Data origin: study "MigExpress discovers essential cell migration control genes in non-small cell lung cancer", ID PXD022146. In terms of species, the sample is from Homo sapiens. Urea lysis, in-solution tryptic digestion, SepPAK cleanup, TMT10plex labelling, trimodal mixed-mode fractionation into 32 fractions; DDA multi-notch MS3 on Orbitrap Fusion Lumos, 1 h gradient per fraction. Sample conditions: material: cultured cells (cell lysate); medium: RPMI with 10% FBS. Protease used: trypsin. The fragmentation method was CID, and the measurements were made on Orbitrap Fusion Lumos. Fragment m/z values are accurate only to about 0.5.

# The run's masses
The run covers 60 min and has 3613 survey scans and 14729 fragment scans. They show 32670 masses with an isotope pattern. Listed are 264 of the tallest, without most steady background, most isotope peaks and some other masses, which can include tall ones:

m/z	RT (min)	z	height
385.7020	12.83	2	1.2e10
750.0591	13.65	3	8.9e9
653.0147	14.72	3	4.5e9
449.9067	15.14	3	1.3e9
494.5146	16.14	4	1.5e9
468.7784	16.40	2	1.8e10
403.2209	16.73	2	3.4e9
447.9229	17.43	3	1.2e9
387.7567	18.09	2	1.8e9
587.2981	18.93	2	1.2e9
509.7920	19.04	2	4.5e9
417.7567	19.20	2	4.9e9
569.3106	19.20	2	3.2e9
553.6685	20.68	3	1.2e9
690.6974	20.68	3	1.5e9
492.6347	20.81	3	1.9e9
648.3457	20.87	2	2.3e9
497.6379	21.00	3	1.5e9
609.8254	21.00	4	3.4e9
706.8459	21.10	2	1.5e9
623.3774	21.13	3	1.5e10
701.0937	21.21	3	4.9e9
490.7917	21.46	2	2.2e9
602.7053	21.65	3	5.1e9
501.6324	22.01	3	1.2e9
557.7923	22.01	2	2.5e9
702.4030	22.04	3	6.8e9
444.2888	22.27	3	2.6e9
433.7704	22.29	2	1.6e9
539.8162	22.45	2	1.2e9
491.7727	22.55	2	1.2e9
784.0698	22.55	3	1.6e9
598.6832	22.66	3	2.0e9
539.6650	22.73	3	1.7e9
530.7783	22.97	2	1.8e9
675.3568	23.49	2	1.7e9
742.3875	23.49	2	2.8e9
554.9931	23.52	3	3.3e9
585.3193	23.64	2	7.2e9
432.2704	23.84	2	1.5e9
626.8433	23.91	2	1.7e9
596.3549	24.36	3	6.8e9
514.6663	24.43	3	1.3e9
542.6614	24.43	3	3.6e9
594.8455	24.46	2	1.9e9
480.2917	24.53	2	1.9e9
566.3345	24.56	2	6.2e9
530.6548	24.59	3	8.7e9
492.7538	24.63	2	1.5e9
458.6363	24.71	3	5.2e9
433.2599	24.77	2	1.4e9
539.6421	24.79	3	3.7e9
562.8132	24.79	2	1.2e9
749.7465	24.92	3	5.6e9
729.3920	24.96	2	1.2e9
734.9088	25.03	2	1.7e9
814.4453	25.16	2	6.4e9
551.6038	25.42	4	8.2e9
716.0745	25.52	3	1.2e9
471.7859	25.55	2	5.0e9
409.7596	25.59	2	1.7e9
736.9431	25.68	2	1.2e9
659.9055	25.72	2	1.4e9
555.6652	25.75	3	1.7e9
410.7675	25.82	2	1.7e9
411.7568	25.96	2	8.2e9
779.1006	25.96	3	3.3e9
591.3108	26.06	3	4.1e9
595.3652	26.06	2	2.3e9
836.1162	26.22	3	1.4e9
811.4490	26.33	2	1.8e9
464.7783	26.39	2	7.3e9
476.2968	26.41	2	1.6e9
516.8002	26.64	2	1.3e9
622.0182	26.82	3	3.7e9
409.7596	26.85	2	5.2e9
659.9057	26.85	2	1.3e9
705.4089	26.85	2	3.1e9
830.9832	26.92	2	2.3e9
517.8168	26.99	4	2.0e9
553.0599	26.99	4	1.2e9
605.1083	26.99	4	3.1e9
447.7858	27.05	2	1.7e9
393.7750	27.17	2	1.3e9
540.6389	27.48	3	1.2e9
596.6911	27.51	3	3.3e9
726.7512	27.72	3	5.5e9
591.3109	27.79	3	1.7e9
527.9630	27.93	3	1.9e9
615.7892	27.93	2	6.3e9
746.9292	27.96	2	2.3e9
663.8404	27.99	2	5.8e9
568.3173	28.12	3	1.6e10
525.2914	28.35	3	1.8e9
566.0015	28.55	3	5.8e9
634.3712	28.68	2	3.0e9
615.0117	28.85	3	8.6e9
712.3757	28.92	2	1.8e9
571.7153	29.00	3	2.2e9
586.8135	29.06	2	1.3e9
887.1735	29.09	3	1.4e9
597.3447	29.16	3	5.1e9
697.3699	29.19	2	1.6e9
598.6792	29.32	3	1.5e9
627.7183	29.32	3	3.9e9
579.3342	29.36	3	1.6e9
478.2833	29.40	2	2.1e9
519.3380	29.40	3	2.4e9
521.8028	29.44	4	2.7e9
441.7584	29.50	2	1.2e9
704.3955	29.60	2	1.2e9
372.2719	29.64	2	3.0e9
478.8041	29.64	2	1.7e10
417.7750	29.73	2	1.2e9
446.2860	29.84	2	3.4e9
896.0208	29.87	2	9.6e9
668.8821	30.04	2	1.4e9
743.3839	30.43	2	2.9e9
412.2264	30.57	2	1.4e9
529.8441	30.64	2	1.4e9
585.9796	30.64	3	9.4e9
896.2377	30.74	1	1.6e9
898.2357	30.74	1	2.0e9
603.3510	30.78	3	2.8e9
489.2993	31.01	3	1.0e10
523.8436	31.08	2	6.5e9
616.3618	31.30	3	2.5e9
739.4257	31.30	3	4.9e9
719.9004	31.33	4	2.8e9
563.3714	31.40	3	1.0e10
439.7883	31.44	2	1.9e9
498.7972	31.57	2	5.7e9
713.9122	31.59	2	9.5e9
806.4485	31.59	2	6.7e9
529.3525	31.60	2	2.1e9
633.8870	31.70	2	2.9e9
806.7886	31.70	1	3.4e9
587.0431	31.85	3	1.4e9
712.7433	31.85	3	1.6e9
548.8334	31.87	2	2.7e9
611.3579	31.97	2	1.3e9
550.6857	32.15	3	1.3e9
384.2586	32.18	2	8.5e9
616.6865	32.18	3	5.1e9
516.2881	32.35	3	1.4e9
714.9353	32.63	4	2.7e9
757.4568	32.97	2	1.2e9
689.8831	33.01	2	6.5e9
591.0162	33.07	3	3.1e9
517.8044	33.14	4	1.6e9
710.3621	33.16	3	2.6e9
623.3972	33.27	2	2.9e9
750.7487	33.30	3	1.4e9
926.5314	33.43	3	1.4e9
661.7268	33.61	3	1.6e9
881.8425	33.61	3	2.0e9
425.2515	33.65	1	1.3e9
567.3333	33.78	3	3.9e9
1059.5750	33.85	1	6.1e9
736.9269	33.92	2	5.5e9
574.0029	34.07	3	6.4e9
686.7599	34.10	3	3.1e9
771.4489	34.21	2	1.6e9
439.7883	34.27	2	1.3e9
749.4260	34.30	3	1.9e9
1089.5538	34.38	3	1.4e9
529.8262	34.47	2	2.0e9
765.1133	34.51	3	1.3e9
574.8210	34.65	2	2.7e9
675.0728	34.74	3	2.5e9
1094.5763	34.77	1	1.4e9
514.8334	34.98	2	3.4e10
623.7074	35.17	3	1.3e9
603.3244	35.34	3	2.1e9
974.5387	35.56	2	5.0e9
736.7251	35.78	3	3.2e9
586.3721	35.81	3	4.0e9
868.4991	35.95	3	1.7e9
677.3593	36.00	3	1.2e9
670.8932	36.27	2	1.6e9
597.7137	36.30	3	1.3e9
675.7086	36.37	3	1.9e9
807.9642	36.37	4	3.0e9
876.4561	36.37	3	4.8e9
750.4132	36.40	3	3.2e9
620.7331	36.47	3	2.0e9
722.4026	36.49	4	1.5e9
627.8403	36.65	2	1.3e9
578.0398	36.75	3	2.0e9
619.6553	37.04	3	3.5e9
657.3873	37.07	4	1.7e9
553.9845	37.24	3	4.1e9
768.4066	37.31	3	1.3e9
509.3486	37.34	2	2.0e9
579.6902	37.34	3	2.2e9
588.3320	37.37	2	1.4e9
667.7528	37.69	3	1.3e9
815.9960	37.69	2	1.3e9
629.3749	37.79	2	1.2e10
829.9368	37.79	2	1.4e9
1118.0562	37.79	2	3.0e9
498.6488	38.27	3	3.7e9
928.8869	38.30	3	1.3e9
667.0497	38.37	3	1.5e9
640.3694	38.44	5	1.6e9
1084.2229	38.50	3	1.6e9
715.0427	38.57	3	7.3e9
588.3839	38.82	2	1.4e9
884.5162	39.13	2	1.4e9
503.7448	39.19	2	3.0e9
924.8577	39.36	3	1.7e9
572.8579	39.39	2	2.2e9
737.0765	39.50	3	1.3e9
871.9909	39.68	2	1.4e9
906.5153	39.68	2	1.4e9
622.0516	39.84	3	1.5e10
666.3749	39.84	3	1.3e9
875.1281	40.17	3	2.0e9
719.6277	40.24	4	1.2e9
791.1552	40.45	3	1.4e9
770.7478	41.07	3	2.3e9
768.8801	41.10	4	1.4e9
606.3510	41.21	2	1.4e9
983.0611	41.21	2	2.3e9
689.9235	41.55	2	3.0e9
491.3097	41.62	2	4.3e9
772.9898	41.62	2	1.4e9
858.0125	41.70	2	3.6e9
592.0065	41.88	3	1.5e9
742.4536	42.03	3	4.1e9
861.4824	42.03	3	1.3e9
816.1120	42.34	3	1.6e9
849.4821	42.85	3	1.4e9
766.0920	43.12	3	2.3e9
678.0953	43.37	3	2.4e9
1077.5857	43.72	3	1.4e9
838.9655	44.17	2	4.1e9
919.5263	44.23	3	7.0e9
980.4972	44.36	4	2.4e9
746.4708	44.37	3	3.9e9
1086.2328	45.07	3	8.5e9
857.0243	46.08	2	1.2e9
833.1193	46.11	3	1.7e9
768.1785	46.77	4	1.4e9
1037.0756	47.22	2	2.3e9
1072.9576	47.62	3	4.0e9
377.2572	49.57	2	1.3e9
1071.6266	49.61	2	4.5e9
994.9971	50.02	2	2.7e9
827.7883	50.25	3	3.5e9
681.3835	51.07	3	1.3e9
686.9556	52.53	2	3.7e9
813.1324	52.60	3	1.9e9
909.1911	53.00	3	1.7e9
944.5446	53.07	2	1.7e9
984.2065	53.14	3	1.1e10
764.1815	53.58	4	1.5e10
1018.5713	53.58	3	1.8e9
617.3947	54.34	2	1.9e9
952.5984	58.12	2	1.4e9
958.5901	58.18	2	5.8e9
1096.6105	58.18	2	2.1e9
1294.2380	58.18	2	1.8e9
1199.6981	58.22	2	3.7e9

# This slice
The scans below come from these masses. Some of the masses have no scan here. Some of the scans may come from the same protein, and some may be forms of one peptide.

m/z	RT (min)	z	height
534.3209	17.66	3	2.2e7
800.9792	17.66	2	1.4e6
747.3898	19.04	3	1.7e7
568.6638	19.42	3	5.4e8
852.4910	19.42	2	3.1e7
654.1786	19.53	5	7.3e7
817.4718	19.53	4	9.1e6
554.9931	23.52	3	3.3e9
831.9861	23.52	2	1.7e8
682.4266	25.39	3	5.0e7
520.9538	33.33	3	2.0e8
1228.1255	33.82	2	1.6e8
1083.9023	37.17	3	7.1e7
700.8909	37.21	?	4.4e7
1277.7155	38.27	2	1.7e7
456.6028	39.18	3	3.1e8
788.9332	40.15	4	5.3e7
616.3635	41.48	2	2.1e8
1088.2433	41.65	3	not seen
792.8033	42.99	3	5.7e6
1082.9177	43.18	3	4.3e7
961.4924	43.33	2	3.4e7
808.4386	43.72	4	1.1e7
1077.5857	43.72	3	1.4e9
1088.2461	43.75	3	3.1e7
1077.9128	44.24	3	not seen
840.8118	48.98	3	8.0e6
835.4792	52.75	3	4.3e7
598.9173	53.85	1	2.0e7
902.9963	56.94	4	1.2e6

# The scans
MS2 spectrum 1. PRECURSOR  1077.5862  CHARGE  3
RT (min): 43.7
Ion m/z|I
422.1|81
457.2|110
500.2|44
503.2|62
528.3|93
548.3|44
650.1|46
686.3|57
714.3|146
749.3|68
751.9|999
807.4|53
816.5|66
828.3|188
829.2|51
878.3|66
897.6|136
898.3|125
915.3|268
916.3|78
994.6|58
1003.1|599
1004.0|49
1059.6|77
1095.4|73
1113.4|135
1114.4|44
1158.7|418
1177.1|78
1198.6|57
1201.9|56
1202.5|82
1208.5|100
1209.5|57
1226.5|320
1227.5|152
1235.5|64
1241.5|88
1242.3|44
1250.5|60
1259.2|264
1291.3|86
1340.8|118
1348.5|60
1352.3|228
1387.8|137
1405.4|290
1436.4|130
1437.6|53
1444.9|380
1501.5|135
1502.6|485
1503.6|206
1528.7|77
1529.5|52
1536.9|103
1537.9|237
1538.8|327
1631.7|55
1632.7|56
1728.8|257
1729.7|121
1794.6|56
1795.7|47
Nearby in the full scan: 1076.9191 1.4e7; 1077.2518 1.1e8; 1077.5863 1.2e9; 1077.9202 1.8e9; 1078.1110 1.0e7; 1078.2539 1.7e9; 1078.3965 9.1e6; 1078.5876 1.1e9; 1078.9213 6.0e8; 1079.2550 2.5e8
Best hit: (tmt)-INAWNSPTLPIYEPGLK(tmt)EVVESC(cam)R
Estimated probability: 99%
Protein: UDP-glucose 6-dehydrogenase (UGDH, O60701)
Annotation: y(3)+ +SC(cam)R at 422.1 | y(5)+ +VE at 650.1 | y(6)+ +V at 749.3 | y(7)+ +E at 878.3 | y(8)+ +K(tmt) at 1235.5 | y(9)+ +L at 1348.5 | y(11)+ +PG at 1502.6 | y(11)++ at 751.9 | y(12)+ +E at 1631.7 | y(12)++ at 816.5 | y(13)+ +Y at 1794.6 | y(13)++ at 897.6 | y(15)++ +PI at 1003.1 | y(16)++ +L at 1059.6 | y(18)++ +PT at 1158.7 | y(19)++ +S at 1202.5 | y(20)++ +N at 1259.2 | y(21)++ +W at 1352.3 | y(22)++ +A at 1387.8 | y(23)++ +N at 1444.9 | b(2)+ +(tmt)-IN at 457.2 | b(3)+ +A at 528.3 | b(4)+ +W at 714.3 | b(5)+ +N at 828.3 | b(6)+ +S at 915.3 | b(8)+ +PT at 1113.4 | b(9)+ +L at 1226.5 | b(13)+ at 1728.8 | b(17)++ at 1177.1 | b(18)++ +E at 1241.5 | b(19)++ +V at 1291.3 | b(20)++ +V at 1340.8 | b(23)++ +ESC(cam) at 1528.7 | y(12)-H2O++ at 807.4 | b(8)-H2O+ at 1095.4 | b(9)-H2O+ at 1208.5 | a(3)+ at 500.2 | a(4)+ at 686.3 | a(9)+ at 1198.6 | b(21)++ or y(10)+ at 1405.4 | b(5)+ iso1 at 829.2 | b(6)+ iso1 at 916.3 | b(8)+ iso1 at 1114.4 | b(9)+ iso1 at 1227.5 | y(11)+ iso1 at 1503.6 | y(12)+ iso1 at 1632.7 | b(13)+ iso1 at 1729.7 | y(13)+ iso1 at 1795.7

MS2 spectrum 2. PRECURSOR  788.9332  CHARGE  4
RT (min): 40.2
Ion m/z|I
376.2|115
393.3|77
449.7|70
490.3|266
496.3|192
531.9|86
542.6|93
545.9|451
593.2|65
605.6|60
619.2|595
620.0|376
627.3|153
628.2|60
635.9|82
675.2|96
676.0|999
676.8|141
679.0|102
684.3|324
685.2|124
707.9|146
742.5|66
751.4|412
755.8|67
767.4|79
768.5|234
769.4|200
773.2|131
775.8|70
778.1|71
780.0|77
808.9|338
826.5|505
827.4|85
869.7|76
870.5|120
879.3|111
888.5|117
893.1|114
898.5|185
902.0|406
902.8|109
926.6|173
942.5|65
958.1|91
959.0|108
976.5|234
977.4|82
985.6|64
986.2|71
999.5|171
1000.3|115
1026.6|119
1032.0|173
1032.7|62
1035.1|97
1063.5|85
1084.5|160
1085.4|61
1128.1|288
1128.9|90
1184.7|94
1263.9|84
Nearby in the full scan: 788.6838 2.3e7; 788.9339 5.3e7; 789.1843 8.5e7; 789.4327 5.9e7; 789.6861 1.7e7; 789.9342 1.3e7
Best hit: (tmt)-EK(tmt)FGAVFLWDSGSSVGEITGHNK(tmt)
Estimated probability: 99%
Protein: WD repeat-containing protein 1 (WDR1, O75083)
Annotation: y(1)+ +K(tmt) at 376.2 | y(2)+ +N at 490.3 | y(3)+ +H at 627.3 | y(4)+ +G at 684.3 | y(5)++ +T at 393.3 | y(6)+ +I at 898.5 | y(6)++ at 449.7 | y(8)+ +GE at 1084.5 | y(10)++ +SV at 635.9 | y(12)++ +GS at 707.9 | y(13)++ +S at 751.4 | y(14)++ +D at 808.9 | y(15)++ +W at 902.0 | y(16)++ +L at 959.0 | y(17)++ +F at 1032.0 | b(5)++ at 496.3 | b(6)++ +V at 545.9 | b(7)++ +F at 619.2 | b(8)++ +L at 676.0 | b(10)++ +WD at 826.5 | b(13)++ +SGS at 942.5 | b(14)++ +S at 985.6 | b(15)++ +V at 1035.1 | b(16)++ +G at 1063.5 | b(17)++ +E at 1128.1 | b(18)++ +I at 1184.7 | b(20)++ +TG at 1263.9 | b(21)+++ +H at 888.5 | y(5)-H2O+ at 767.4 | b(14)-H2O++ at 976.5 | y(3)+ iso1 at 628.2 | y(4)+ iso1 at 685.2 | y(8)+ iso1 at 1085.4

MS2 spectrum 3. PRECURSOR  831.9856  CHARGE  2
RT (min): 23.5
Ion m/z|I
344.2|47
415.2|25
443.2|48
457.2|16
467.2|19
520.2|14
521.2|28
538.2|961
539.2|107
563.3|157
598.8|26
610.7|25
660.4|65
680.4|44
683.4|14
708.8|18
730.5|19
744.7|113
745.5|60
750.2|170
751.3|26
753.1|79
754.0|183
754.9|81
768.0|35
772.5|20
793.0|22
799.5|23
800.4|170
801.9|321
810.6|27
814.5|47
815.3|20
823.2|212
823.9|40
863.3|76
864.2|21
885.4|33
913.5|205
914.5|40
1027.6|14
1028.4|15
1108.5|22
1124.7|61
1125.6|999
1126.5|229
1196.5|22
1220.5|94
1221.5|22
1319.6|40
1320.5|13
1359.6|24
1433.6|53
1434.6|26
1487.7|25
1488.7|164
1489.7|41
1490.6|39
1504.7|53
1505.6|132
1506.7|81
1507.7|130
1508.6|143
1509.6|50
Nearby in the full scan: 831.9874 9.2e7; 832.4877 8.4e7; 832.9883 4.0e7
Best hit: (tmt)-NVK(tmt)LPDAYER
Estimated probability: 99%
Protein: Glucose-6-phosphate 1-dehydrogenase (G6PD, P11413)
Annotation: y(3)+ +YER at 467.2 | y(4)+ +A at 538.2 | y(6)+ +PD at 750.2 | y(7)+ +L at 863.3 | y(8)+ +K(tmt) at 1220.5 | y(8)++ at 610.7 | y(9)+ +V at 1319.6 | y(9)++ at 660.4 | b(1)+ +(tmt)-N at 344.2 | b(2)+ +V at 443.2 | b(3)+ +K(tmt) at 800.4 | b(4)+ +L at 913.5 | b(6)+ +PD at 1125.6 | b(6)++ at 563.3 | b(7)+ +A at 1196.5 | b(8)+ +Y at 1359.6 | b(9)+ +E at 1488.7 | b(9)++ at 744.7 | y(4)-H2O+ at 520.2 | y(4)-NH3+ at 521.2 | b(6)-NH3+ at 1108.5 | a(2)+ at 415.2 | a(3)+ at 772.5 | a(4)+ at 885.4 | precursor-H2O++ at 823.2 | y(4)+ iso1 at 539.2 | y(6)+ iso1 at 751.3 | y(7)+ iso1 at 864.2 | b(4)+ iso1 at 914.5 | b(6)+ iso1 at 1126.5 | y(8)+ iso1 at 1221.5 | y(9)+ iso1 at 1320.5 | b(9)+ iso1 at 1489.7

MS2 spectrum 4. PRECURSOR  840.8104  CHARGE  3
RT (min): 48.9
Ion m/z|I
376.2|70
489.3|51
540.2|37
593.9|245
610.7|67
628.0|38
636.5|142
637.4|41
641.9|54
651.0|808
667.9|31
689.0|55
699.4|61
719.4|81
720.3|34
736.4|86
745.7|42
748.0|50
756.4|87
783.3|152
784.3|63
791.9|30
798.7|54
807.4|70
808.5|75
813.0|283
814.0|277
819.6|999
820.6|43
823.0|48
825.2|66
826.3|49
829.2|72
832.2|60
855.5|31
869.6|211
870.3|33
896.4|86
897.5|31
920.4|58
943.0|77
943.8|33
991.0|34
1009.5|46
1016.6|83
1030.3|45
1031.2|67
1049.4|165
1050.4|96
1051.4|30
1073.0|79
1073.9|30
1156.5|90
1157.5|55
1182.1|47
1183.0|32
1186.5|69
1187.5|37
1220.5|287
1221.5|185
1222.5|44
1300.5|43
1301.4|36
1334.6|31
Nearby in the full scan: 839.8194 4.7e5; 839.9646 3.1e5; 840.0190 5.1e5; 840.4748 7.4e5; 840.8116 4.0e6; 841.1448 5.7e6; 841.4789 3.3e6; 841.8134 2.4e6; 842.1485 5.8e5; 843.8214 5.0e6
Best hit: (tmt)-FYPGLLEHNPNLLFM(ox)LK(tmt)
Estimated probability: 99%
Protein: Ran-binding protein 10 (RANBP10, Q6VN20)
Annotation: y(1)+ +K(tmt) at 376.2 | y(2)+ +L at 489.3 | y(3)+ +M(ox) at 636.5 | y(4)+ +F at 783.3 | y(5)+ +L at 896.4 | y(6)+ +L at 1009.5 | y(8)+ +PN at 1220.5 | y(8)++ at 610.7 | y(9)+ +N at 1334.6 | y(9)++ at 667.9 | y(10)++ +H at 736.4 | y(15)++ at 991.0 | b(2)+ +(tmt)-FY at 540.2 | b(5)+ +PGL at 807.4 | b(6)+ +L at 920.4 | b(7)+ +E at 1049.4 | b(8)+ +H at 1186.5 | b(8)++ at 593.9 | b(9)+ +N at 1300.5 | b(9)++ at 651.0 | b(10)++ +P at 699.4 | b(11)++ +N at 756.4 | b(12)++ +L at 813.0 | b(13)++ +L at 869.6 | b(15)++ +FM(ox) at 1016.6 | y(4)+ iso1 at 784.3 | y(5)+ iso1 at 897.5 | b(7)+ iso1 at 1050.4 | b(8)+ iso1 at 1187.5 | y(8)+ iso1 at 1221.5 | b(9)+ iso1 at 1301.4

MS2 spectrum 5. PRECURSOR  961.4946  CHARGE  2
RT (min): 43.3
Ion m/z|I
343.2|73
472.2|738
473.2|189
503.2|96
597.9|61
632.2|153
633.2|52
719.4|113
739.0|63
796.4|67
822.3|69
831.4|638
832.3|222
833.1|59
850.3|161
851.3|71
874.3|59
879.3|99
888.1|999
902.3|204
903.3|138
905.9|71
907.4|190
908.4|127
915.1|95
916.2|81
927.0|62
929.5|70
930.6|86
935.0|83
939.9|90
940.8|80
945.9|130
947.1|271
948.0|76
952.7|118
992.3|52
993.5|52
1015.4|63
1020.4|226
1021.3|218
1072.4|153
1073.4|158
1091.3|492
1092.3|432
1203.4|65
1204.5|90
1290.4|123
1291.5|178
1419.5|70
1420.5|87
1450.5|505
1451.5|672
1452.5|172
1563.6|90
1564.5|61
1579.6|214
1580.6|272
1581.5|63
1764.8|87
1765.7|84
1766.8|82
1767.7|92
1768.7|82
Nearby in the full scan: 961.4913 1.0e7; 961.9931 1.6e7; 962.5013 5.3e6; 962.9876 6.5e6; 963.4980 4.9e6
Best hit: (tmt)-IC(cam)ESMGLAPFDLSPR
Estimated probability: 99%
Protein: Eukaryotic elongation factor 2 kinase (EEF2K, O00418)
Annotation: y(4)+ at 472.2 | y(7)+ +PFD at 831.4 | y(8)+ +A at 902.3 | y(9)+ +L at 1015.4 | y(10)+ +G at 1072.4 | y(11)+ +M at 1203.4 | y(12)+ +S at 1290.4 | y(13)+ +E at 1419.5 | y(14)+ +C(cam) at 1579.6 | b(1)+ +(tmt)-I at 343.2 | b(2)+ +C(cam) at 503.2 | b(3)+ +E at 632.2 | b(4)+ +S at 719.4 | b(5)+ +M at 850.3 | b(6)+ +G at 907.4 | b(7)+ +L at 1020.4 | b(8)+ +A at 1091.3 | b(11)+ +PFD at 1450.5 | b(12)+ +L at 1563.6 | b(8)-H2O+ at 1073.4 | a(5)+ at 822.3 | a(6)+ at 879.3 | precursor-H2O++ at 952.7 | y(4)+ iso1 at 473.2 | b(3)+ iso1 at 633.2 | b(5)+ iso1 at 851.3 | y(8)+ iso1 at 903.3 | b(6)+ iso1 at 908.4 | b(8)+ iso1 at 1092.3 | b(12)+ iso1 at 1564.5

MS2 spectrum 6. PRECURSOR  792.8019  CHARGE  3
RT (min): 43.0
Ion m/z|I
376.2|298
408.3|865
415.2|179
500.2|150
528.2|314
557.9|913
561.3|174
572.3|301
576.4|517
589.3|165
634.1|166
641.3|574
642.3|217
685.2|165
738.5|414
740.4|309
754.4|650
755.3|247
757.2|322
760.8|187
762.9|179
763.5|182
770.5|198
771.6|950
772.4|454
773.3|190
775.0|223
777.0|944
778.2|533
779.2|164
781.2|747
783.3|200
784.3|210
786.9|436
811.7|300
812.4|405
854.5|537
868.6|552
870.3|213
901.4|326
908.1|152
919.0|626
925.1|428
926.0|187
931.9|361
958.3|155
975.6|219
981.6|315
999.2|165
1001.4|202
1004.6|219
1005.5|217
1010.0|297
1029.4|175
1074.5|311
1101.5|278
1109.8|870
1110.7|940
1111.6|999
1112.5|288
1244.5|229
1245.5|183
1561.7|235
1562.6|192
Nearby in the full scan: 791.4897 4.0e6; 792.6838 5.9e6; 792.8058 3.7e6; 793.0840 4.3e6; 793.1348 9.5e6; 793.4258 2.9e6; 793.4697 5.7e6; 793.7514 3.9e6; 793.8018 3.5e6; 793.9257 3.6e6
Best hit: (tmt)-GQLLIFGATNW(ox)DLIGRK(tmt)
Estimated probability: 70%
Protein: Protein RCC2 (RCC2, Q9P258), if the peptide is right
Annotation: y(1)+ +K(tmt) at 376.2 | y(3)+ +GR at 589.3 | y(5)++ +LI at 408.3 | y(11)++ at 738.5 | y(12)++ +F at 812.4 | y(13)++ +I at 868.6 | y(14)++ +L at 925.1 | y(15)++ +L at 981.6 | b(2)+ +(tmt)-GQ at 415.2 | b(3)+ +L at 528.2 | b(4)+ +L at 641.3 | b(5)+ +I at 754.4 | b(6)+ +F at 901.4 | b(7)+ +G at 958.3 | b(8)+ +A at 1029.4 | b(10)+ +TN at 1244.5 | b(12)+ +W(ox)D at 1561.7 | b(12)++ at 781.2 | b(16)++ at 1001.4 | a(3)+ at 500.2 | precursor-H2O+++ at 786.9 | b(4)+ iso1 at 642.3 | b(5)+ iso1 at 755.3 | b(10)+ iso1 at 1245.5 | b(12)+ iso1 at 1562.6

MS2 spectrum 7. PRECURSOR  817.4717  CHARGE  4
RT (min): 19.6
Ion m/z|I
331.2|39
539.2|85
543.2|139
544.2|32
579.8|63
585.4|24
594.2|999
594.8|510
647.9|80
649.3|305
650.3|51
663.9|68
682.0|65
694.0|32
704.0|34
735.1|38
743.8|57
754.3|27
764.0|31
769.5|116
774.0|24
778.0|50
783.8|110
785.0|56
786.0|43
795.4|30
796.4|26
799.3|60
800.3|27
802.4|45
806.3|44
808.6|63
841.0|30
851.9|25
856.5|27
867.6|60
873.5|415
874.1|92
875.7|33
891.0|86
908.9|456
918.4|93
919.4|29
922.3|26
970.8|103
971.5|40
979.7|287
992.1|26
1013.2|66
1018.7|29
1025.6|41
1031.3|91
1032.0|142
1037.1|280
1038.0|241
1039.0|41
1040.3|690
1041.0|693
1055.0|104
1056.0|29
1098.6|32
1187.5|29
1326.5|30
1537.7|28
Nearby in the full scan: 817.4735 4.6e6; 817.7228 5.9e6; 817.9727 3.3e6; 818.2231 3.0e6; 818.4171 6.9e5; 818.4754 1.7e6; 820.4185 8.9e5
Best hit: (tmt)-TPDGNK(tmt)SPAPK(tmt)PSDLRPGDVSSK(tmt)
Estimated probability: 99%
Protein: Caldesmon (CALD1, Q05682)
Annotation: y(4)+ at 649.3 | y(7)+ +PGD at 918.4 | y(9)+ +LR at 1187.5 | y(12)++ +PSD at 743.8 | y(14)++ +PK(tmt) at 970.8 | y(16)++ +PA at 1055.0 | y(17)++ +S at 1098.6 | y(20)+++ +GNK(tmt) at 908.9 | y(22)+++ +PD at 979.7 | b(1)+ +(tmt)-T at 331.2 | b(3)+ +PD at 543.2 | b(7)++ at 579.8 | b(9)++ +PA at 663.9 | b(11)++ +PK(tmt) at 891.0 | b(14)++ +PSD at 1041.0 | b(16)+++ +LR at 783.8 | b(19)+++ +PGD at 873.5 | y(9)++ or b(11)+++ at 594.2 | b(14)-NH3++ or b(14)-H2O++ at 1032.0 | b(3)+ iso1 at 544.2 | y(4)+ iso1 at 650.3 | y(7)+ iso1 at 919.4

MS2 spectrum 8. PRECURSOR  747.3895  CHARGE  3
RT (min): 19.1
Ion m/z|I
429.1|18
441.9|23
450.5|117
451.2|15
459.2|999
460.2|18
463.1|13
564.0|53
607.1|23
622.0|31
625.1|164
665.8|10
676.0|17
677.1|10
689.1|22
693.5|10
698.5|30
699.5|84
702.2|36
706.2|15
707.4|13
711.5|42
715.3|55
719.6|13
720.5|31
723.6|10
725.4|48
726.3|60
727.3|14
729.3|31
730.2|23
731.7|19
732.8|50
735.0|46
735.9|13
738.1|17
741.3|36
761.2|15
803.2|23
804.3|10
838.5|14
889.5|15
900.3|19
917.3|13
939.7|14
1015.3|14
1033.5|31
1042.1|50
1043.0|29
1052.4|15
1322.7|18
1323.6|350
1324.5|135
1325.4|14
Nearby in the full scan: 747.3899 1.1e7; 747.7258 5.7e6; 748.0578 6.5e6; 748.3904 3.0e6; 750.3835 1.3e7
Best hit: (ac)-TTTTTFK(tmt)GVDPNSRNSSR
Estimated probability: 90%
Protein: Jupiter microtubule associated homolog 1 (JPT1, Q9UK76)
Annotation: y(8)++ at 459.2 | b(10)+ at 1323.6 | b(17)++ at 1033.5 | y(8)-H2O++ at 450.5 | b(10)+ iso1 at 1324.5

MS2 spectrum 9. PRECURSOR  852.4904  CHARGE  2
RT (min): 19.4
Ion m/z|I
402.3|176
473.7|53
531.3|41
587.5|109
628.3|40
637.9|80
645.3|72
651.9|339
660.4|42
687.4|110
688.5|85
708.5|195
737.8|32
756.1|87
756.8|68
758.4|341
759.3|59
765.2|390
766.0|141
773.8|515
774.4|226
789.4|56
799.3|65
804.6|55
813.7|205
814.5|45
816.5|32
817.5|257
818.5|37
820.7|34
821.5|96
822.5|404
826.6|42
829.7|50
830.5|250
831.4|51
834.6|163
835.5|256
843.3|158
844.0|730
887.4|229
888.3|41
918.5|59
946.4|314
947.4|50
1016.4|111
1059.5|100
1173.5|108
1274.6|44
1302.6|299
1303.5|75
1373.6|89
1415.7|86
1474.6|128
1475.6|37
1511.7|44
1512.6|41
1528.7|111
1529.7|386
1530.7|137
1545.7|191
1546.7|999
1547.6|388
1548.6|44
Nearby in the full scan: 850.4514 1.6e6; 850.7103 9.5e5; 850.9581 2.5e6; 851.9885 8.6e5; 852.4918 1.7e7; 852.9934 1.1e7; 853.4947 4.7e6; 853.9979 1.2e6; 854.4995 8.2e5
Best hit: (tmt)-TK(tmt)EEINELNR
Estimated probability: 99%
Protein: Keratin, type II cuticular Hb3 (KRT83, P78385) (or a close relative), a common contaminant
Annotation: y(3)+ +LNR at 402.3 | y(4)+ +E at 531.3 | y(5)+ +N at 645.3 | y(6)+ +I at 758.4 | y(7)+ +E at 887.4 | y(8)+ +E at 1016.4 | y(9)+ +K(tmt) at 1373.6 | y(9)++ at 687.4 | b(3)+ +(tmt)-TK(tmt)E at 817.5 | b(4)+ +E at 946.4 | b(5)+ +I at 1059.5 | b(6)+ +N at 1173.5 | b(6)++ at 587.5 | b(7)+ +E at 1302.6 | b(7)++ at 651.9 | b(8)+ +L at 1415.7 | b(8)++ at 708.5 | b(9)+ +N at 1529.7 | b(9)++ at 765.2 | y(5)-NH3+ at 628.3 | b(3)-H2O+ at 799.3 | b(9)-H2O+ at 1511.7 | a(2)+ at 660.4 | a(3)+ at 789.4 | a(4)+ at 918.5 | a(7)+ at 1274.6 | precursor-H2O++ at 843.3 | y(6)+ iso1 at 759.3 | b(3)+ iso1 at 818.5 | y(7)+ iso1 at 888.3 | b(4)+ iso1 at 947.4 | b(7)+ iso1 at 1303.5 | b(9)-H2O+ iso1 at 1512.6 | b(9)+ iso1 at 1530.7

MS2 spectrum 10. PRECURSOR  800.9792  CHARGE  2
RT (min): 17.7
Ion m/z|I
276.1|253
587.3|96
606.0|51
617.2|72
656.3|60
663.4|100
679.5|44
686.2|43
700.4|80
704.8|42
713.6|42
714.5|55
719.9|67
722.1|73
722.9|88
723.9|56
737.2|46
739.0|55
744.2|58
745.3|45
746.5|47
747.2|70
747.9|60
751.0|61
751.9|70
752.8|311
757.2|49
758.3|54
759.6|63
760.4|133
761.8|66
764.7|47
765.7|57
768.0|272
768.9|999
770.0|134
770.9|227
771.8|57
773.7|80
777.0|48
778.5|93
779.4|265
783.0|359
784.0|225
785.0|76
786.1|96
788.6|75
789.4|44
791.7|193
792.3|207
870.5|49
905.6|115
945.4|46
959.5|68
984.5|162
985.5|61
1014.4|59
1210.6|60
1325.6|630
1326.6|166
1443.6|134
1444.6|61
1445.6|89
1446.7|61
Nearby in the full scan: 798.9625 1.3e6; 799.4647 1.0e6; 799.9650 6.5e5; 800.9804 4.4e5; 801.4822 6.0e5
Best hit: (tmt)-K(tmt)IVANPEDTR
Estimated probability: 95%
Protein: Small ribosomal subunit protein uS15m (MRPS15, P82914)
Annotation: y(2)+ +TR at 276.1 | y(5)+ +PED at 617.2 | y(9)+ at 1014.4 | b(1)+ +(tmt)-K(tmt) at 587.3 | b(2)+ +I at 700.4 | b(4)+ +VA at 870.5 | b(5)+ +N at 984.5 | b(7)+ +PE at 1210.6 | b(8)+ +D at 1325.6 | b(8)++ at 663.4 | precursor-H2O++ at 791.7 | b(5)+ iso1 at 985.5 | b(8)+ iso1 at 1326.6

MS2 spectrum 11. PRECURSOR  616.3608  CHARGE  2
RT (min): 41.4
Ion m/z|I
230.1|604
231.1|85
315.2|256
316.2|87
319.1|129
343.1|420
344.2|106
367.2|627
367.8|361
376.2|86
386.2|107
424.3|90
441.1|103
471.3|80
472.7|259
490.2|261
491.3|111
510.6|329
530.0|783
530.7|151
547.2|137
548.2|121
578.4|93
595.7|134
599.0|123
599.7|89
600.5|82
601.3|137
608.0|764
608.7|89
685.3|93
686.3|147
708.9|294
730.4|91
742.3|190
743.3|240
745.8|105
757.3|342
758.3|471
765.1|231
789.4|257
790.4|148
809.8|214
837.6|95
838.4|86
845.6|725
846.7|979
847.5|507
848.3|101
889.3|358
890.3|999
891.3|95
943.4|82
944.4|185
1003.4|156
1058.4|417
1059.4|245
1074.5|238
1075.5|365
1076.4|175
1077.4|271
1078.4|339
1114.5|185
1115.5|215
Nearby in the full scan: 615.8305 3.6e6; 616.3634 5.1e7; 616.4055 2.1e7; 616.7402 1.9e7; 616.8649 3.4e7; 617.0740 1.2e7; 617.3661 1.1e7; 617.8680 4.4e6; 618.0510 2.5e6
Best hit: (tmt)-IFGPIWNR
Estimated probability: 90%
Protein: Glucose-6-phosphate 1-dehydrogenase (G6PD, P11413)
Annotation: y(5)+ at 685.3 | y(6)+ +G at 742.3 | y(7)+ +F at 889.3 | b(1)+ +(tmt)-I at 343.1 | b(2)+ +F at 490.2 | b(3)+ +G at 547.2 | b(5)+ +PI at 757.3 | b(6)+ +W at 943.4 | a(1)+ at 315.2 | b(2)+ iso1 at 491.3

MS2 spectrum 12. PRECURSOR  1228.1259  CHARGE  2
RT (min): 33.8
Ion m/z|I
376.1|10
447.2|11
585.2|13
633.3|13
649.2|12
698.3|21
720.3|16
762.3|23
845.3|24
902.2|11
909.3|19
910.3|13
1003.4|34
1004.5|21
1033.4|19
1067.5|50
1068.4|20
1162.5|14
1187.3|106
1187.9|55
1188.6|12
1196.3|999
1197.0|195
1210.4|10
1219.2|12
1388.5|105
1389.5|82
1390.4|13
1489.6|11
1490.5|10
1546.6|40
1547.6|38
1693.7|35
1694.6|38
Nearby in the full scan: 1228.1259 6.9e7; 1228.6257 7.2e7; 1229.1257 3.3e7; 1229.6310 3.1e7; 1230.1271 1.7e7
Best hit: (tmt)-M(ox)ASNIFGTPEENQASWAK(tmt)
Estimated probability: 99%
Protein: Jupiter microtubule associated homolog 1 (JPT1, Q9UK76)
Annotation: y(1)+ +K(tmt) at 376.1 | y(2)+ +A at 447.2 | y(3)+ +W at 633.3 | y(4)+ +S at 720.3 | y(7)+ +NQA at 1033.4 | y(8)+ +E at 1162.5 | y(10)+ +PE at 1388.5 | y(12)+ +GT at 1546.6 | y(13)+ +F at 1693.7 | b(4)+ at 649.2 | b(5)+ +I at 762.3 | b(6)+ +F at 909.3 | b(8)+ +GT at 1067.5 | b(6)+ iso1 at 910.3 | b(8)+ iso1 at 1068.4 | y(10)+ iso1 at 1389.5 | y(12)+ iso1 at 1547.6 | y(13)+ iso1 at 1694.6

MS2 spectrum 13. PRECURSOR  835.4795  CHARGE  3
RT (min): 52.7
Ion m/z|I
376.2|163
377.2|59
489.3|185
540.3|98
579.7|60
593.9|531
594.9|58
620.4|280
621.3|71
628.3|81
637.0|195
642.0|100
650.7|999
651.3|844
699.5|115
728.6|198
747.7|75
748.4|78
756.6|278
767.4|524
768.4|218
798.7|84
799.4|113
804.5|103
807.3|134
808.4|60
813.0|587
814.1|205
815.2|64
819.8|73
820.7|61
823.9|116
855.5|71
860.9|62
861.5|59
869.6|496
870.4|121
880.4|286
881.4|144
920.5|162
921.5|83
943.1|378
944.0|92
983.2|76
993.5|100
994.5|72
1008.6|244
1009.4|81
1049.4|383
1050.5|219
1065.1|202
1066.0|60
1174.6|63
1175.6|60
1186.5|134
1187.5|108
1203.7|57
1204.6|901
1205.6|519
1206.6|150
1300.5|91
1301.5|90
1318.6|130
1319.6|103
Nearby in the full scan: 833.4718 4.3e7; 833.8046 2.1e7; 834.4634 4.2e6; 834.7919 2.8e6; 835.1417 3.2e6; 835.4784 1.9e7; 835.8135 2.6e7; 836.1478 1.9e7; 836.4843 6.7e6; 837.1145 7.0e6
Against scan 4, this peptide measures about 15.99 Da lighter. Shared peaks include that scan's b(9)+, b(9)++, b(10)++, b(11)++, b(12)++, b(13)++, y(1)+ and y(2)+. Shifted by that mass, divided by the ion's charge: scan 4's b(15)++ to 1008.6, y(3)+ to 620.4, y(4)+ to 767.4, y(5)+ to 880.4, y(6)+ to 993.5.
Best hit: (tmt)-FYPGLLEHNPNLLFMLK(tmt)
Estimated probability: 99%
Protein: Ran-binding protein 10 (RANBP10, Q6VN20)
Annotation: y(1)+ +K(tmt) at 376.2 | y(2)+ +L at 489.3 | y(3)+ +M at 620.4 | y(4)+ +F at 767.4 | y(5)+ +L at 880.4 | y(6)+ +L at 993.5 | y(8)+ +PN at 1204.6 | y(9)+ +N at 1318.6 | y(10)++ +H at 728.6 | y(15)++ at 983.2 | b(2)+ +(tmt)-FY at 540.3 | b(5)+ +PGL at 807.3 | b(6)+ +L at 920.5 | b(7)+ +E at 1049.4 | b(8)+ +H at 1186.5 | b(8)++ at 593.9 | b(9)+ +N at 1300.5 | b(9)++ at 650.7 | b(10)++ +P at 699.5 | b(11)++ +N at 756.6 | b(12)++ +L at 813.0 | b(13)++ +L at 869.6 | b(14)++ +F at 943.1 | b(15)++ +M at 1008.6 | b(16)++ or y(16)++ at 1065.1 | y(3)+ iso1 at 621.3 | y(4)+ iso1 at 768.4 | b(5)+ iso1 at 808.4 | y(5)+ iso1 at 881.4 | b(6)+ iso1 at 921.5 | y(6)+ iso1 at 994.5 | b(7)+ iso1 at 1050.5 | b(8)+ iso1 at 1187.5 | y(8)+ iso1 at 1205.6 | b(9)+ iso1 at 1301.5 | y(9)+ iso1 at 1319.6

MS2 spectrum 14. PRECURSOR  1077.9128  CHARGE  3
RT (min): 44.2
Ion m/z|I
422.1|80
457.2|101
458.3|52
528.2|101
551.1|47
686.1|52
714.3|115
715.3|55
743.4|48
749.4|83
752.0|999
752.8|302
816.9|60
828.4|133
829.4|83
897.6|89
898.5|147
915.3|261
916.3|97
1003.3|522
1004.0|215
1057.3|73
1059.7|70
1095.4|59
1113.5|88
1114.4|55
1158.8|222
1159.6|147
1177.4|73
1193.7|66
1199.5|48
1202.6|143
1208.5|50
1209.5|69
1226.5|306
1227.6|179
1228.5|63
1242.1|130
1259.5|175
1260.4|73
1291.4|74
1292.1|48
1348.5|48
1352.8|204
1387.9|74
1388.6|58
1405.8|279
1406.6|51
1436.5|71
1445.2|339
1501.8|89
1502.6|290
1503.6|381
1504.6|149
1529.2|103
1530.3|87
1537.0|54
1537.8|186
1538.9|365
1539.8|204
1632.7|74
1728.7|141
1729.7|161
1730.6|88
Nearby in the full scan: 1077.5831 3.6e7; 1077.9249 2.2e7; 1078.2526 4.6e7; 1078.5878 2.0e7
Best hit: no peptide assigned

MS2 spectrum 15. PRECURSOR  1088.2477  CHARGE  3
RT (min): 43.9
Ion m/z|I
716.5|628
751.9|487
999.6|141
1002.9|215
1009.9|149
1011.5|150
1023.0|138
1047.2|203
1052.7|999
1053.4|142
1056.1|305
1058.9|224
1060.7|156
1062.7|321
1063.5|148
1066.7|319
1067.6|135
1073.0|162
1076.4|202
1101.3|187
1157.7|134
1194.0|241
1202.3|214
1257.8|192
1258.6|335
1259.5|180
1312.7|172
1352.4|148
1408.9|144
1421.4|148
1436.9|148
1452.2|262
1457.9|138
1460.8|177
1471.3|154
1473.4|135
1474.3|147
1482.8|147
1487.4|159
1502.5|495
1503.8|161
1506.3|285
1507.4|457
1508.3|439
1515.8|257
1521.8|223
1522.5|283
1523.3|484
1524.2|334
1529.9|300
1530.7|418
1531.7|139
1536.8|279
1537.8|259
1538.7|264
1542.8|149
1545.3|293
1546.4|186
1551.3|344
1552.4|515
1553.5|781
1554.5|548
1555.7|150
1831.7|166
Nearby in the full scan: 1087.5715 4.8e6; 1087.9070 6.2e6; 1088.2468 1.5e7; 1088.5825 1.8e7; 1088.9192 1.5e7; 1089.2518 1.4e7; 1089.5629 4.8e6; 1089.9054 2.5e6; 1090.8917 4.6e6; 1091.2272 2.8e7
Best hit: (tmt)-INAW(diox)NSPTLPIYEPGLK(tmt)EVVESC(cam)R
Estimated probability: 35%
Protein: UDP-glucose 6-dehydrogenase (UGDH, O60701), if the peptide is right
Annotation: y(11)+ at 1502.5 | y(11)++ at 751.9 | y(15)++ at 1002.9 | y(19)++ at 1202.3 | y(23)++ at 1460.8 | b(9)+ at 1258.6 | b(18)++ at 1257.8 | b(21)++ +VVE at 1421.4 | b(9)+ iso1 at 1259.5

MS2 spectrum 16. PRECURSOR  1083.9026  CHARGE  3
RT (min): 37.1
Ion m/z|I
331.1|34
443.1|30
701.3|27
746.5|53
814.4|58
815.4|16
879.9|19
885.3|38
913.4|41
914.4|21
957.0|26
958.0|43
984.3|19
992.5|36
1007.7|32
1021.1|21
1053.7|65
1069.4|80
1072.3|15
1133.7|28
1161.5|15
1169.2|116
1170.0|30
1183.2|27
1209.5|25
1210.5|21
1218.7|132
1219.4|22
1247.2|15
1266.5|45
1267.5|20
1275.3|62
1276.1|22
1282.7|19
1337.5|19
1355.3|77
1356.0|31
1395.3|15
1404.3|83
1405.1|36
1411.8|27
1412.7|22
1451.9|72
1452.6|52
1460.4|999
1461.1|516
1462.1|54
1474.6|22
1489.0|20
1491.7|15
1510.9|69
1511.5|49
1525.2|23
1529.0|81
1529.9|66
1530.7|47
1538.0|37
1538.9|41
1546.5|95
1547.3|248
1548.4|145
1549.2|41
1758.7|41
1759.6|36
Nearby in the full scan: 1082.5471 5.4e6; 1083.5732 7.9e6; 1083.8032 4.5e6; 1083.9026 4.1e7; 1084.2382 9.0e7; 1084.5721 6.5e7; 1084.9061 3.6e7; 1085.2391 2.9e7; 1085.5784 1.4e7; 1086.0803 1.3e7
Best hit: (tmt)-TPLC(cam)LVYC(cam)VRPGGPIAGPQVAGANENPGR
Estimated probability: 99%
Protein: Protein KTI12 homolog (KTI12, Q96EK9)
Annotation: y(4)+ at 443.1 | y(9)+ at 885.3 | y(10)+ +V at 984.3 | y(13)+ +GPQ at 1266.5 | y(14)+ +A at 1337.5 | y(19)+ at 1758.7 | y(20)++ +R at 958.0 | y(21)++ +V at 1007.7 | y(23)++ +YC(cam) at 1169.2 | y(25)++ +LV at 1275.3 | y(26)++ +C(cam) at 1355.3 | y(27)++ +L at 1411.8 | y(28)++ +P at 1460.4 | b(1)+ +(tmt)-T at 331.1 | b(4)+ +PLC(cam) at 701.3 | b(6)+ +LV at 913.4 | b(10)+ at 1491.7 | b(10)++ at 746.5 | b(15)++ at 957.0 | b(16)++ +A at 992.5 | b(17)++ +G at 1021.1 | b(19)++ +PQ at 1133.7 | b(20)++ +V at 1183.2 | b(25)++ at 1404.3 | b(10)-NH3+ at 1474.6 | b(28)-H2O++ at 1529.0 | y(24)++ or b(21)++ at 1218.7 | b(6)+ iso1 at 914.4 | y(13)+ iso1 at 1267.5 | y(19)+ iso1 at 1759.6

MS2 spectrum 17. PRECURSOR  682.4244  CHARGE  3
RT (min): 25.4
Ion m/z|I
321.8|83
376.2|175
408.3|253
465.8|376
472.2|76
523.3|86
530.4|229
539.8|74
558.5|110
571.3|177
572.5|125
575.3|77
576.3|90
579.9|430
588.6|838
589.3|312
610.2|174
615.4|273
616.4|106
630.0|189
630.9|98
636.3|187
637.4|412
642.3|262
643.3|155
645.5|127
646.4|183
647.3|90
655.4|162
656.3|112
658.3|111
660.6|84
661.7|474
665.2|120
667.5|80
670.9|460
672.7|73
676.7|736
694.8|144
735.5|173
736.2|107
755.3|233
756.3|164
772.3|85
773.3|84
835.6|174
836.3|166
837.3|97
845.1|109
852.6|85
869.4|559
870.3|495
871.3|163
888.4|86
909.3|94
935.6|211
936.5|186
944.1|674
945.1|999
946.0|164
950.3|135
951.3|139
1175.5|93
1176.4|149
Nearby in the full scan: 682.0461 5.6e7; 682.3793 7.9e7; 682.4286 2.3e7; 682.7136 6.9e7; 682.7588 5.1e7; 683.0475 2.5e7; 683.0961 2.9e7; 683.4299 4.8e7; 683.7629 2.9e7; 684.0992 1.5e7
Best hit: (tmt)-NLTLTDLQSPK(tmt)K(tmt)
Estimated probability: 45%
Protein: 2-Hydroxyacid oxidase 2 (HAO2, Q9NYQ3), if the peptide is right
Annotation: y(1)+ +K(tmt) at 376.2 | y(5)++ at 523.3 | y(6)++ +L at 579.9 | y(7)++ +D at 637.4 | b(3)+ +(tmt)-NLT at 558.5 | b(5)+ +LT at 772.3 | b(11)++ at 835.6 | a(3)+ or y(10)+++ at 530.4 | precursor-H2O+++ at 676.7

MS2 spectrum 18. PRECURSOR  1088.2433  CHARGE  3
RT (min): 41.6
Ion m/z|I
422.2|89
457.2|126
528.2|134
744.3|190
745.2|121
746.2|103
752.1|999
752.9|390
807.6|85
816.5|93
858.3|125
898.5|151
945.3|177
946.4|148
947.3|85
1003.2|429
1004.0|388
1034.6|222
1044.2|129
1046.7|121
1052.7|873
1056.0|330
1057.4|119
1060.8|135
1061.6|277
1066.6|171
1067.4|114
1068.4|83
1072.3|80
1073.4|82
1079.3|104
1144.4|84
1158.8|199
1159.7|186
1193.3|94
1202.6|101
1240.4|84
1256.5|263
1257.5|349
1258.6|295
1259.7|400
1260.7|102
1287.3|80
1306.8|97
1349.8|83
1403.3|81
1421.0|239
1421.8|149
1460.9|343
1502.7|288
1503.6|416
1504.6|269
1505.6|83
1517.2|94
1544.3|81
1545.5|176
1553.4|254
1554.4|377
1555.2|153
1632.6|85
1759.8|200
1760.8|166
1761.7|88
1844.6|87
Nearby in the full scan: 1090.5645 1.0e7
Compared with scan 1, the neutral mass is about 31.97 Da heavier. The peaks in common include that scan's b(2)+, b(3)+, y(3)+, y(11)+, y(11)++, y(15)++, y(18)++ and y(19)++. Moved by the same mass, divided by the ion's charge: scan 1's b(18)++ to 1257.5, y(23)++ to 1460.9.
Best hit: (tmt)-INAW(diox)NSPTLPIYEPGLK(tmt)EVVESC(cam)R
Estimated probability: 90%
Protein: UDP-glucose 6-dehydrogenase (UGDH, O60701)
Annotation: y(3)+ +SC(cam)R at 422.2 | y(11)+ at 1502.7 | y(11)++ at 752.1 | y(15)++ at 1003.2 | y(18)++ +PTL at 1158.8 | y(19)++ +S at 1202.6 | y(23)++ at 1460.9 | b(2)+ +(tmt)-IN at 457.2 | b(3)+ +A at 528.2 | b(18)++ at 1257.5 | b(12)-H2O++ or y(12)-H2O++ at 807.6 | y(12)++ or b(12)++ at 816.5 | b(17)++ or y(19)-H2O++ at 1193.3

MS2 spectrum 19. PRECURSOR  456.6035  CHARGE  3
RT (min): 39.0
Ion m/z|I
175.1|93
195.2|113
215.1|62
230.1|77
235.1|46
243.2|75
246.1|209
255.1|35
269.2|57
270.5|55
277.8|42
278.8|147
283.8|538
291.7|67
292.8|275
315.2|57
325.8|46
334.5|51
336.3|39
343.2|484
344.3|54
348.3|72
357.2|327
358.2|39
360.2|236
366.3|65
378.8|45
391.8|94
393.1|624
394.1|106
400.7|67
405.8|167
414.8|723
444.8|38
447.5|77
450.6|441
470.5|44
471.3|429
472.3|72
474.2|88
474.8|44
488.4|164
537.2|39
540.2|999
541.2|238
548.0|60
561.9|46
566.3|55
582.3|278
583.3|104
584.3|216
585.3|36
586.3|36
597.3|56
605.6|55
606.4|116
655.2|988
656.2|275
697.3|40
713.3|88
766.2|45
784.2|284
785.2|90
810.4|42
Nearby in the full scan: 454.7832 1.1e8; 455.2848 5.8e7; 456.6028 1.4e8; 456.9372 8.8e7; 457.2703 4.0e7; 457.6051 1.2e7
Best hit: LK(tmt)LEDFFAR
Estimated probability: 99%
Protein: Glucose-6-phosphate 1-dehydrogenase (G6PD, P11413)
Annotation: y(1)+ +R at 175.1 | y(2)+ +A at 246.1 | y(3)+ +F at 393.1 | y(4)+ +F at 540.2 | y(5)+ +D at 655.2 | y(6)+ +E at 784.2 | b(2)+ +LK(tmt) at 471.3 | b(3)+ +L at 584.3 | b(3)++ at 292.8 | b(4)+ +E at 713.3 | b(4)++ at 357.2 | b(5)++ +D at 414.8 | b(6)++ +F at 488.4 | b(7)++ +F at 561.9 | b(8)++ +A at 597.3 | b(3)-H2O+ at 566.3 | b(5)-H2O+ at 810.4 | b(5)-H2O++ at 405.8 | precursor-H2O+++ at 450.6 | y(3)+ iso1 at 394.1 | b(2)+ iso1 at 472.3 | y(4)+ iso1 at 541.2 | b(3)+ iso1 at 585.3 | y(5)+ iso1 at 656.2 | y(6)+ iso1 at 785.2

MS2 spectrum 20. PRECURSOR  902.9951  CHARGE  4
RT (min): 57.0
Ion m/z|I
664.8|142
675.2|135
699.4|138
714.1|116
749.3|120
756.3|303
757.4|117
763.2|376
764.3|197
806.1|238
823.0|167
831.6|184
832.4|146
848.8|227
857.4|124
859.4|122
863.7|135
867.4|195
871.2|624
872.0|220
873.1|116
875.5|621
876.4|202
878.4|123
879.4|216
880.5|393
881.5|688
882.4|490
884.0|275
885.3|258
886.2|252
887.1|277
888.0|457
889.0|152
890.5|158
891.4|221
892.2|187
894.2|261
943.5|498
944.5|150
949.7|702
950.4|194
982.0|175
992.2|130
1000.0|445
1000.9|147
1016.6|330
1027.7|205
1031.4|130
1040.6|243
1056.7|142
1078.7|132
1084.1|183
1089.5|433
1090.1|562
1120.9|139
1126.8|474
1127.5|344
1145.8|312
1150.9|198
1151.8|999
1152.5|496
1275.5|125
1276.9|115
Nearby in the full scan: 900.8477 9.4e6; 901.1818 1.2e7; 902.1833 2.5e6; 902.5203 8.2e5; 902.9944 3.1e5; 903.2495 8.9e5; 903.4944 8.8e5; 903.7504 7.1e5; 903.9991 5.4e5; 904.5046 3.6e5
Best hit: (tmt)-IFGPIWNRDNIAC(cam)VILTFK(tmt)EPFGTEGR
Estimated probability: 99%
Protein: Glucose-6-phosphate 1-dehydrogenase (G6PD, P11413)
Annotation: y(7)+ at 763.2 | y(15)++ at 992.2 | y(16)++ +A at 1027.7 | y(20)++ at 1276.9 | b(9)++ at 664.8 | b(13)++ at 894.2 | b(15)++ +VI at 1000.0 | b(16)++ +L at 1056.7 | b(20)+++ at 949.7 | b(25)+++ at 1126.8 | b(26)+++ +G at 1145.8 | b(6)+ or b(14)++ at 943.5 | b(7)-NH3+ or y(25)+++ at 1040.6 | y(7)+ iso1 at 764.3

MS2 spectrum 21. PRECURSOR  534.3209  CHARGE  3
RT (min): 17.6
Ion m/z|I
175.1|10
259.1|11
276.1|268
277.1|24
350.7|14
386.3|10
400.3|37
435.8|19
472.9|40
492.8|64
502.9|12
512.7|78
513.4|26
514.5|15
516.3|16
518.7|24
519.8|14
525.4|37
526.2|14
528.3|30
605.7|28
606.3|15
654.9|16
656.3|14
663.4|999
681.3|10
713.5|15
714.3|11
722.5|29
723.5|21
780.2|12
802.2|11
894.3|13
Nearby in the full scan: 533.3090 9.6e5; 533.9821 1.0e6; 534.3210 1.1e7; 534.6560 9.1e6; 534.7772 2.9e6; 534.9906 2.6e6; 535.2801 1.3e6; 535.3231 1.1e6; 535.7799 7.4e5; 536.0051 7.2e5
Best hit: (tmt)-K(tmt)IVANPEDTR
Estimated probability: 99%
Protein: Small ribosomal subunit protein uS15m (MRPS15, P82914)
Annotation: y(2)+ +TR at 276.1 | b(3)++ +(tmt)-K(tmt)IV at 400.3 | b(5)++ +AN at 492.8 | b(8)++ +PED at 663.4 | precursor-H2O+++ at 528.3

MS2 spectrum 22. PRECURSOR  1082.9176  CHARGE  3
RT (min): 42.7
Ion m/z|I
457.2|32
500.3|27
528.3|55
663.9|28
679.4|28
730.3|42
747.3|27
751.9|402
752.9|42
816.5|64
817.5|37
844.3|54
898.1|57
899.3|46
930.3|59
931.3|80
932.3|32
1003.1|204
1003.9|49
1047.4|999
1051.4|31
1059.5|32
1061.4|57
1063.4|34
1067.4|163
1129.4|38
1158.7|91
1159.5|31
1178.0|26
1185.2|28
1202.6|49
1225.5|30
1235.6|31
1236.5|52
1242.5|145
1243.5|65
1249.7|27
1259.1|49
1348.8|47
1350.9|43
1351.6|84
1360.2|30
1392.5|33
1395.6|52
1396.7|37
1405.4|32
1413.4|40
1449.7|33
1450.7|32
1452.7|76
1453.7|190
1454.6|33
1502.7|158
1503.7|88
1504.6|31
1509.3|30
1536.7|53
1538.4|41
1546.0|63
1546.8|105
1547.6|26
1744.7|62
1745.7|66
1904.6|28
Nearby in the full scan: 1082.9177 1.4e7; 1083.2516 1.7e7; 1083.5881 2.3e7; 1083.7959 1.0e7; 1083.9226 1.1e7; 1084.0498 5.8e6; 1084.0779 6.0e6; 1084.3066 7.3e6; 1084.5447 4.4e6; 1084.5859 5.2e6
Compared with scan 1, this peptide measures about 15.99 Da heavier. The peaks in common include that scan's y(8)+, y(11)+, y(11)++, y(13)++, y(15)++, y(16)++, y(18)++ and y(20)++. Shifted by that mass: scan 1's b(4)+ to 730.3, b(5)+ to 844.3, b(6)+ to 931.3, b(8)+ to 1129.4, b(9)+ to 1242.5.
Best hit: (tmt)-INAW(ox)NSPTLPIYEPGLK(tmt)EVVESC(cam)R
Estimated probability: 90%
Protein: UDP-glucose 6-dehydrogenase (UGDH, O60701)
Annotation: y(8)+ at 1235.6 | y(11)+ +PGL at 1502.7 | y(11)++ at 751.9 | y(13)++ +YE at 898.1 | y(15)++ +PI at 1003.1 | y(16)++ +L at 1059.5 | y(18)++ +PT at 1158.7 | y(20)++ +NS at 1259.1 | y(21)++ +W(ox) at 1360.2 | y(22)++ +A at 1395.6 | b(2)+ +(tmt)-IN at 457.2 | b(3)+ +A at 528.3 | b(4)+ +W(ox) at 730.3 | b(5)+ +N at 844.3 | b(6)+ +S at 931.3 | b(8)+ +PT at 1129.4 | b(9)+ +L at 1242.5 | b(13)+ at 1744.7 | b(17)++ at 1185.2 | b(18)++ +E at 1249.7 | b(21)++ +VVE at 1413.4 | b(23)++ +SC(cam) at 1536.7 | b(9)-NH3+ at 1225.5 | a(3)+ at 500.3 | y(21)-NH3++ or y(21)-H2O++ at 1351.6 | b(6)+ iso1 at 932.3 | b(9)+ iso1 at 1243.5 | y(11)+ iso1 at 1503.7 | b(13)+ iso1 at 1745.7

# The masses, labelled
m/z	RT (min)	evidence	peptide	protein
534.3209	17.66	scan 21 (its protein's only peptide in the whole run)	(tmt)-K(tmt)IVANPEDTR	MRPS15 (rests on one peptide)
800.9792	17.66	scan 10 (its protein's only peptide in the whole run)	(tmt)-K(tmt)IVANPEDTR	MRPS15 (rests on one peptide)
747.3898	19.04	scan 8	(ac)-TTTTTFK(tmt)GVDPNSRNSSR	JPT1
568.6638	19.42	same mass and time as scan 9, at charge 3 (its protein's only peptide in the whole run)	(tmt)-TK(tmt)EEINELNR	KRT83 (or a close relative), a contaminant (rests on one peptide)
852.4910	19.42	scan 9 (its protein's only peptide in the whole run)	(tmt)-TK(tmt)EEINELNR	KRT83 (or a close relative), a contaminant (rests on one peptide)
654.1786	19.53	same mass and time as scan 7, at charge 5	(tmt)-TPDGNK(tmt)SPAPK(tmt)PSDLRPGDVSSK(tmt)	CALD1
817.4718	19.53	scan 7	(tmt)-TPDGNK(tmt)SPAPK(tmt)PSDLRPGDVSSK(tmt)	CALD1
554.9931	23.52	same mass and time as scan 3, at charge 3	(tmt)-NVK(tmt)LPDAYER	G6PD
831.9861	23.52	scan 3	(tmt)-NVK(tmt)LPDAYER	G6PD
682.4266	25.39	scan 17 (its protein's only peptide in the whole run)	(tmt)-NLTLTDLQSPK(tmt)K(tmt) (only a guess)	HAO2, if the peptide is right (rests on one peptide)
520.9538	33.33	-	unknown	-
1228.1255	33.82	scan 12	(tmt)-M(ox)ASNIFGTPEENQASWAK(tmt)	JPT1
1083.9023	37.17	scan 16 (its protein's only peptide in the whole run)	(tmt)-TPLC(cam)LVYC(cam)VRPGGPIAGPQVAGANENPGR	KTI12 (rests on one peptide)
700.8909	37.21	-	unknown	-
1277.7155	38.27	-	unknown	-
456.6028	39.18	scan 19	LK(tmt)LEDFFAR	G6PD
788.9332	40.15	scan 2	(tmt)-EK(tmt)FGAVFLWDSGSSVGEITGHNK(tmt)	WDR1
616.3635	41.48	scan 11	(tmt)-IFGPIWNR	G6PD
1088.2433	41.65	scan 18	(tmt)-INAW(diox)NSPTLPIYEPGLK(tmt)EVVESC(cam)R	UGDH
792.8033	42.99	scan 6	(tmt)-GQLLIFGATNW(ox)DLIGRK(tmt) (uncertain)	RCC2, if the peptide is right
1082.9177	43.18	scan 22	(tmt)-INAW(ox)NSPTLPIYEPGLK(tmt)EVVESC(cam)R	UGDH
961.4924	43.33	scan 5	(tmt)-IC(cam)ESMGLAPFDLSPR	EEF2K
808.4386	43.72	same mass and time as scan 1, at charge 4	(tmt)-INAWNSPTLPIYEPGLK(tmt)EVVESC(cam)R	UGDH
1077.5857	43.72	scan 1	(tmt)-INAWNSPTLPIYEPGLK(tmt)EVVESC(cam)R	UGDH
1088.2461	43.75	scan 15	(tmt)-INAW(diox)NSPTLPIYEPGLK(tmt)EVVESC(cam)R (only a guess)	UGDH, if the peptide is right
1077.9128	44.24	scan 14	unknown	-
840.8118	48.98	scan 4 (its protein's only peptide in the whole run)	(tmt)-FYPGLLEHNPNLLFM(ox)LK(tmt)	RANBP10 (rests on one peptide)
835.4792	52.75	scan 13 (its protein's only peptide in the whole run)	(tmt)-FYPGLLEHNPNLLFMLK(tmt)	RANBP10 (rests on one peptide)
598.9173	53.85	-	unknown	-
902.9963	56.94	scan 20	(tmt)-IFGPIWNRDNIAC(cam)VILTFK(tmt)EPFGTEGR	G6PD

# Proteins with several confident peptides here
- Scans 3, 11, 19 and 20: 4 peptides of Glucose-6-phosphate 1-dehydrogenase (G6PD, P11413). These scans cover residues 96-104, 220-246 and 430-439 of its 515 residues.
- Scans 8 and 12: 2 peptides of Jupiter microtubule associated homolog 1 (JPT1, Q9UK76). These scans cover residues 2-19 and 47-64 of its 154 residues.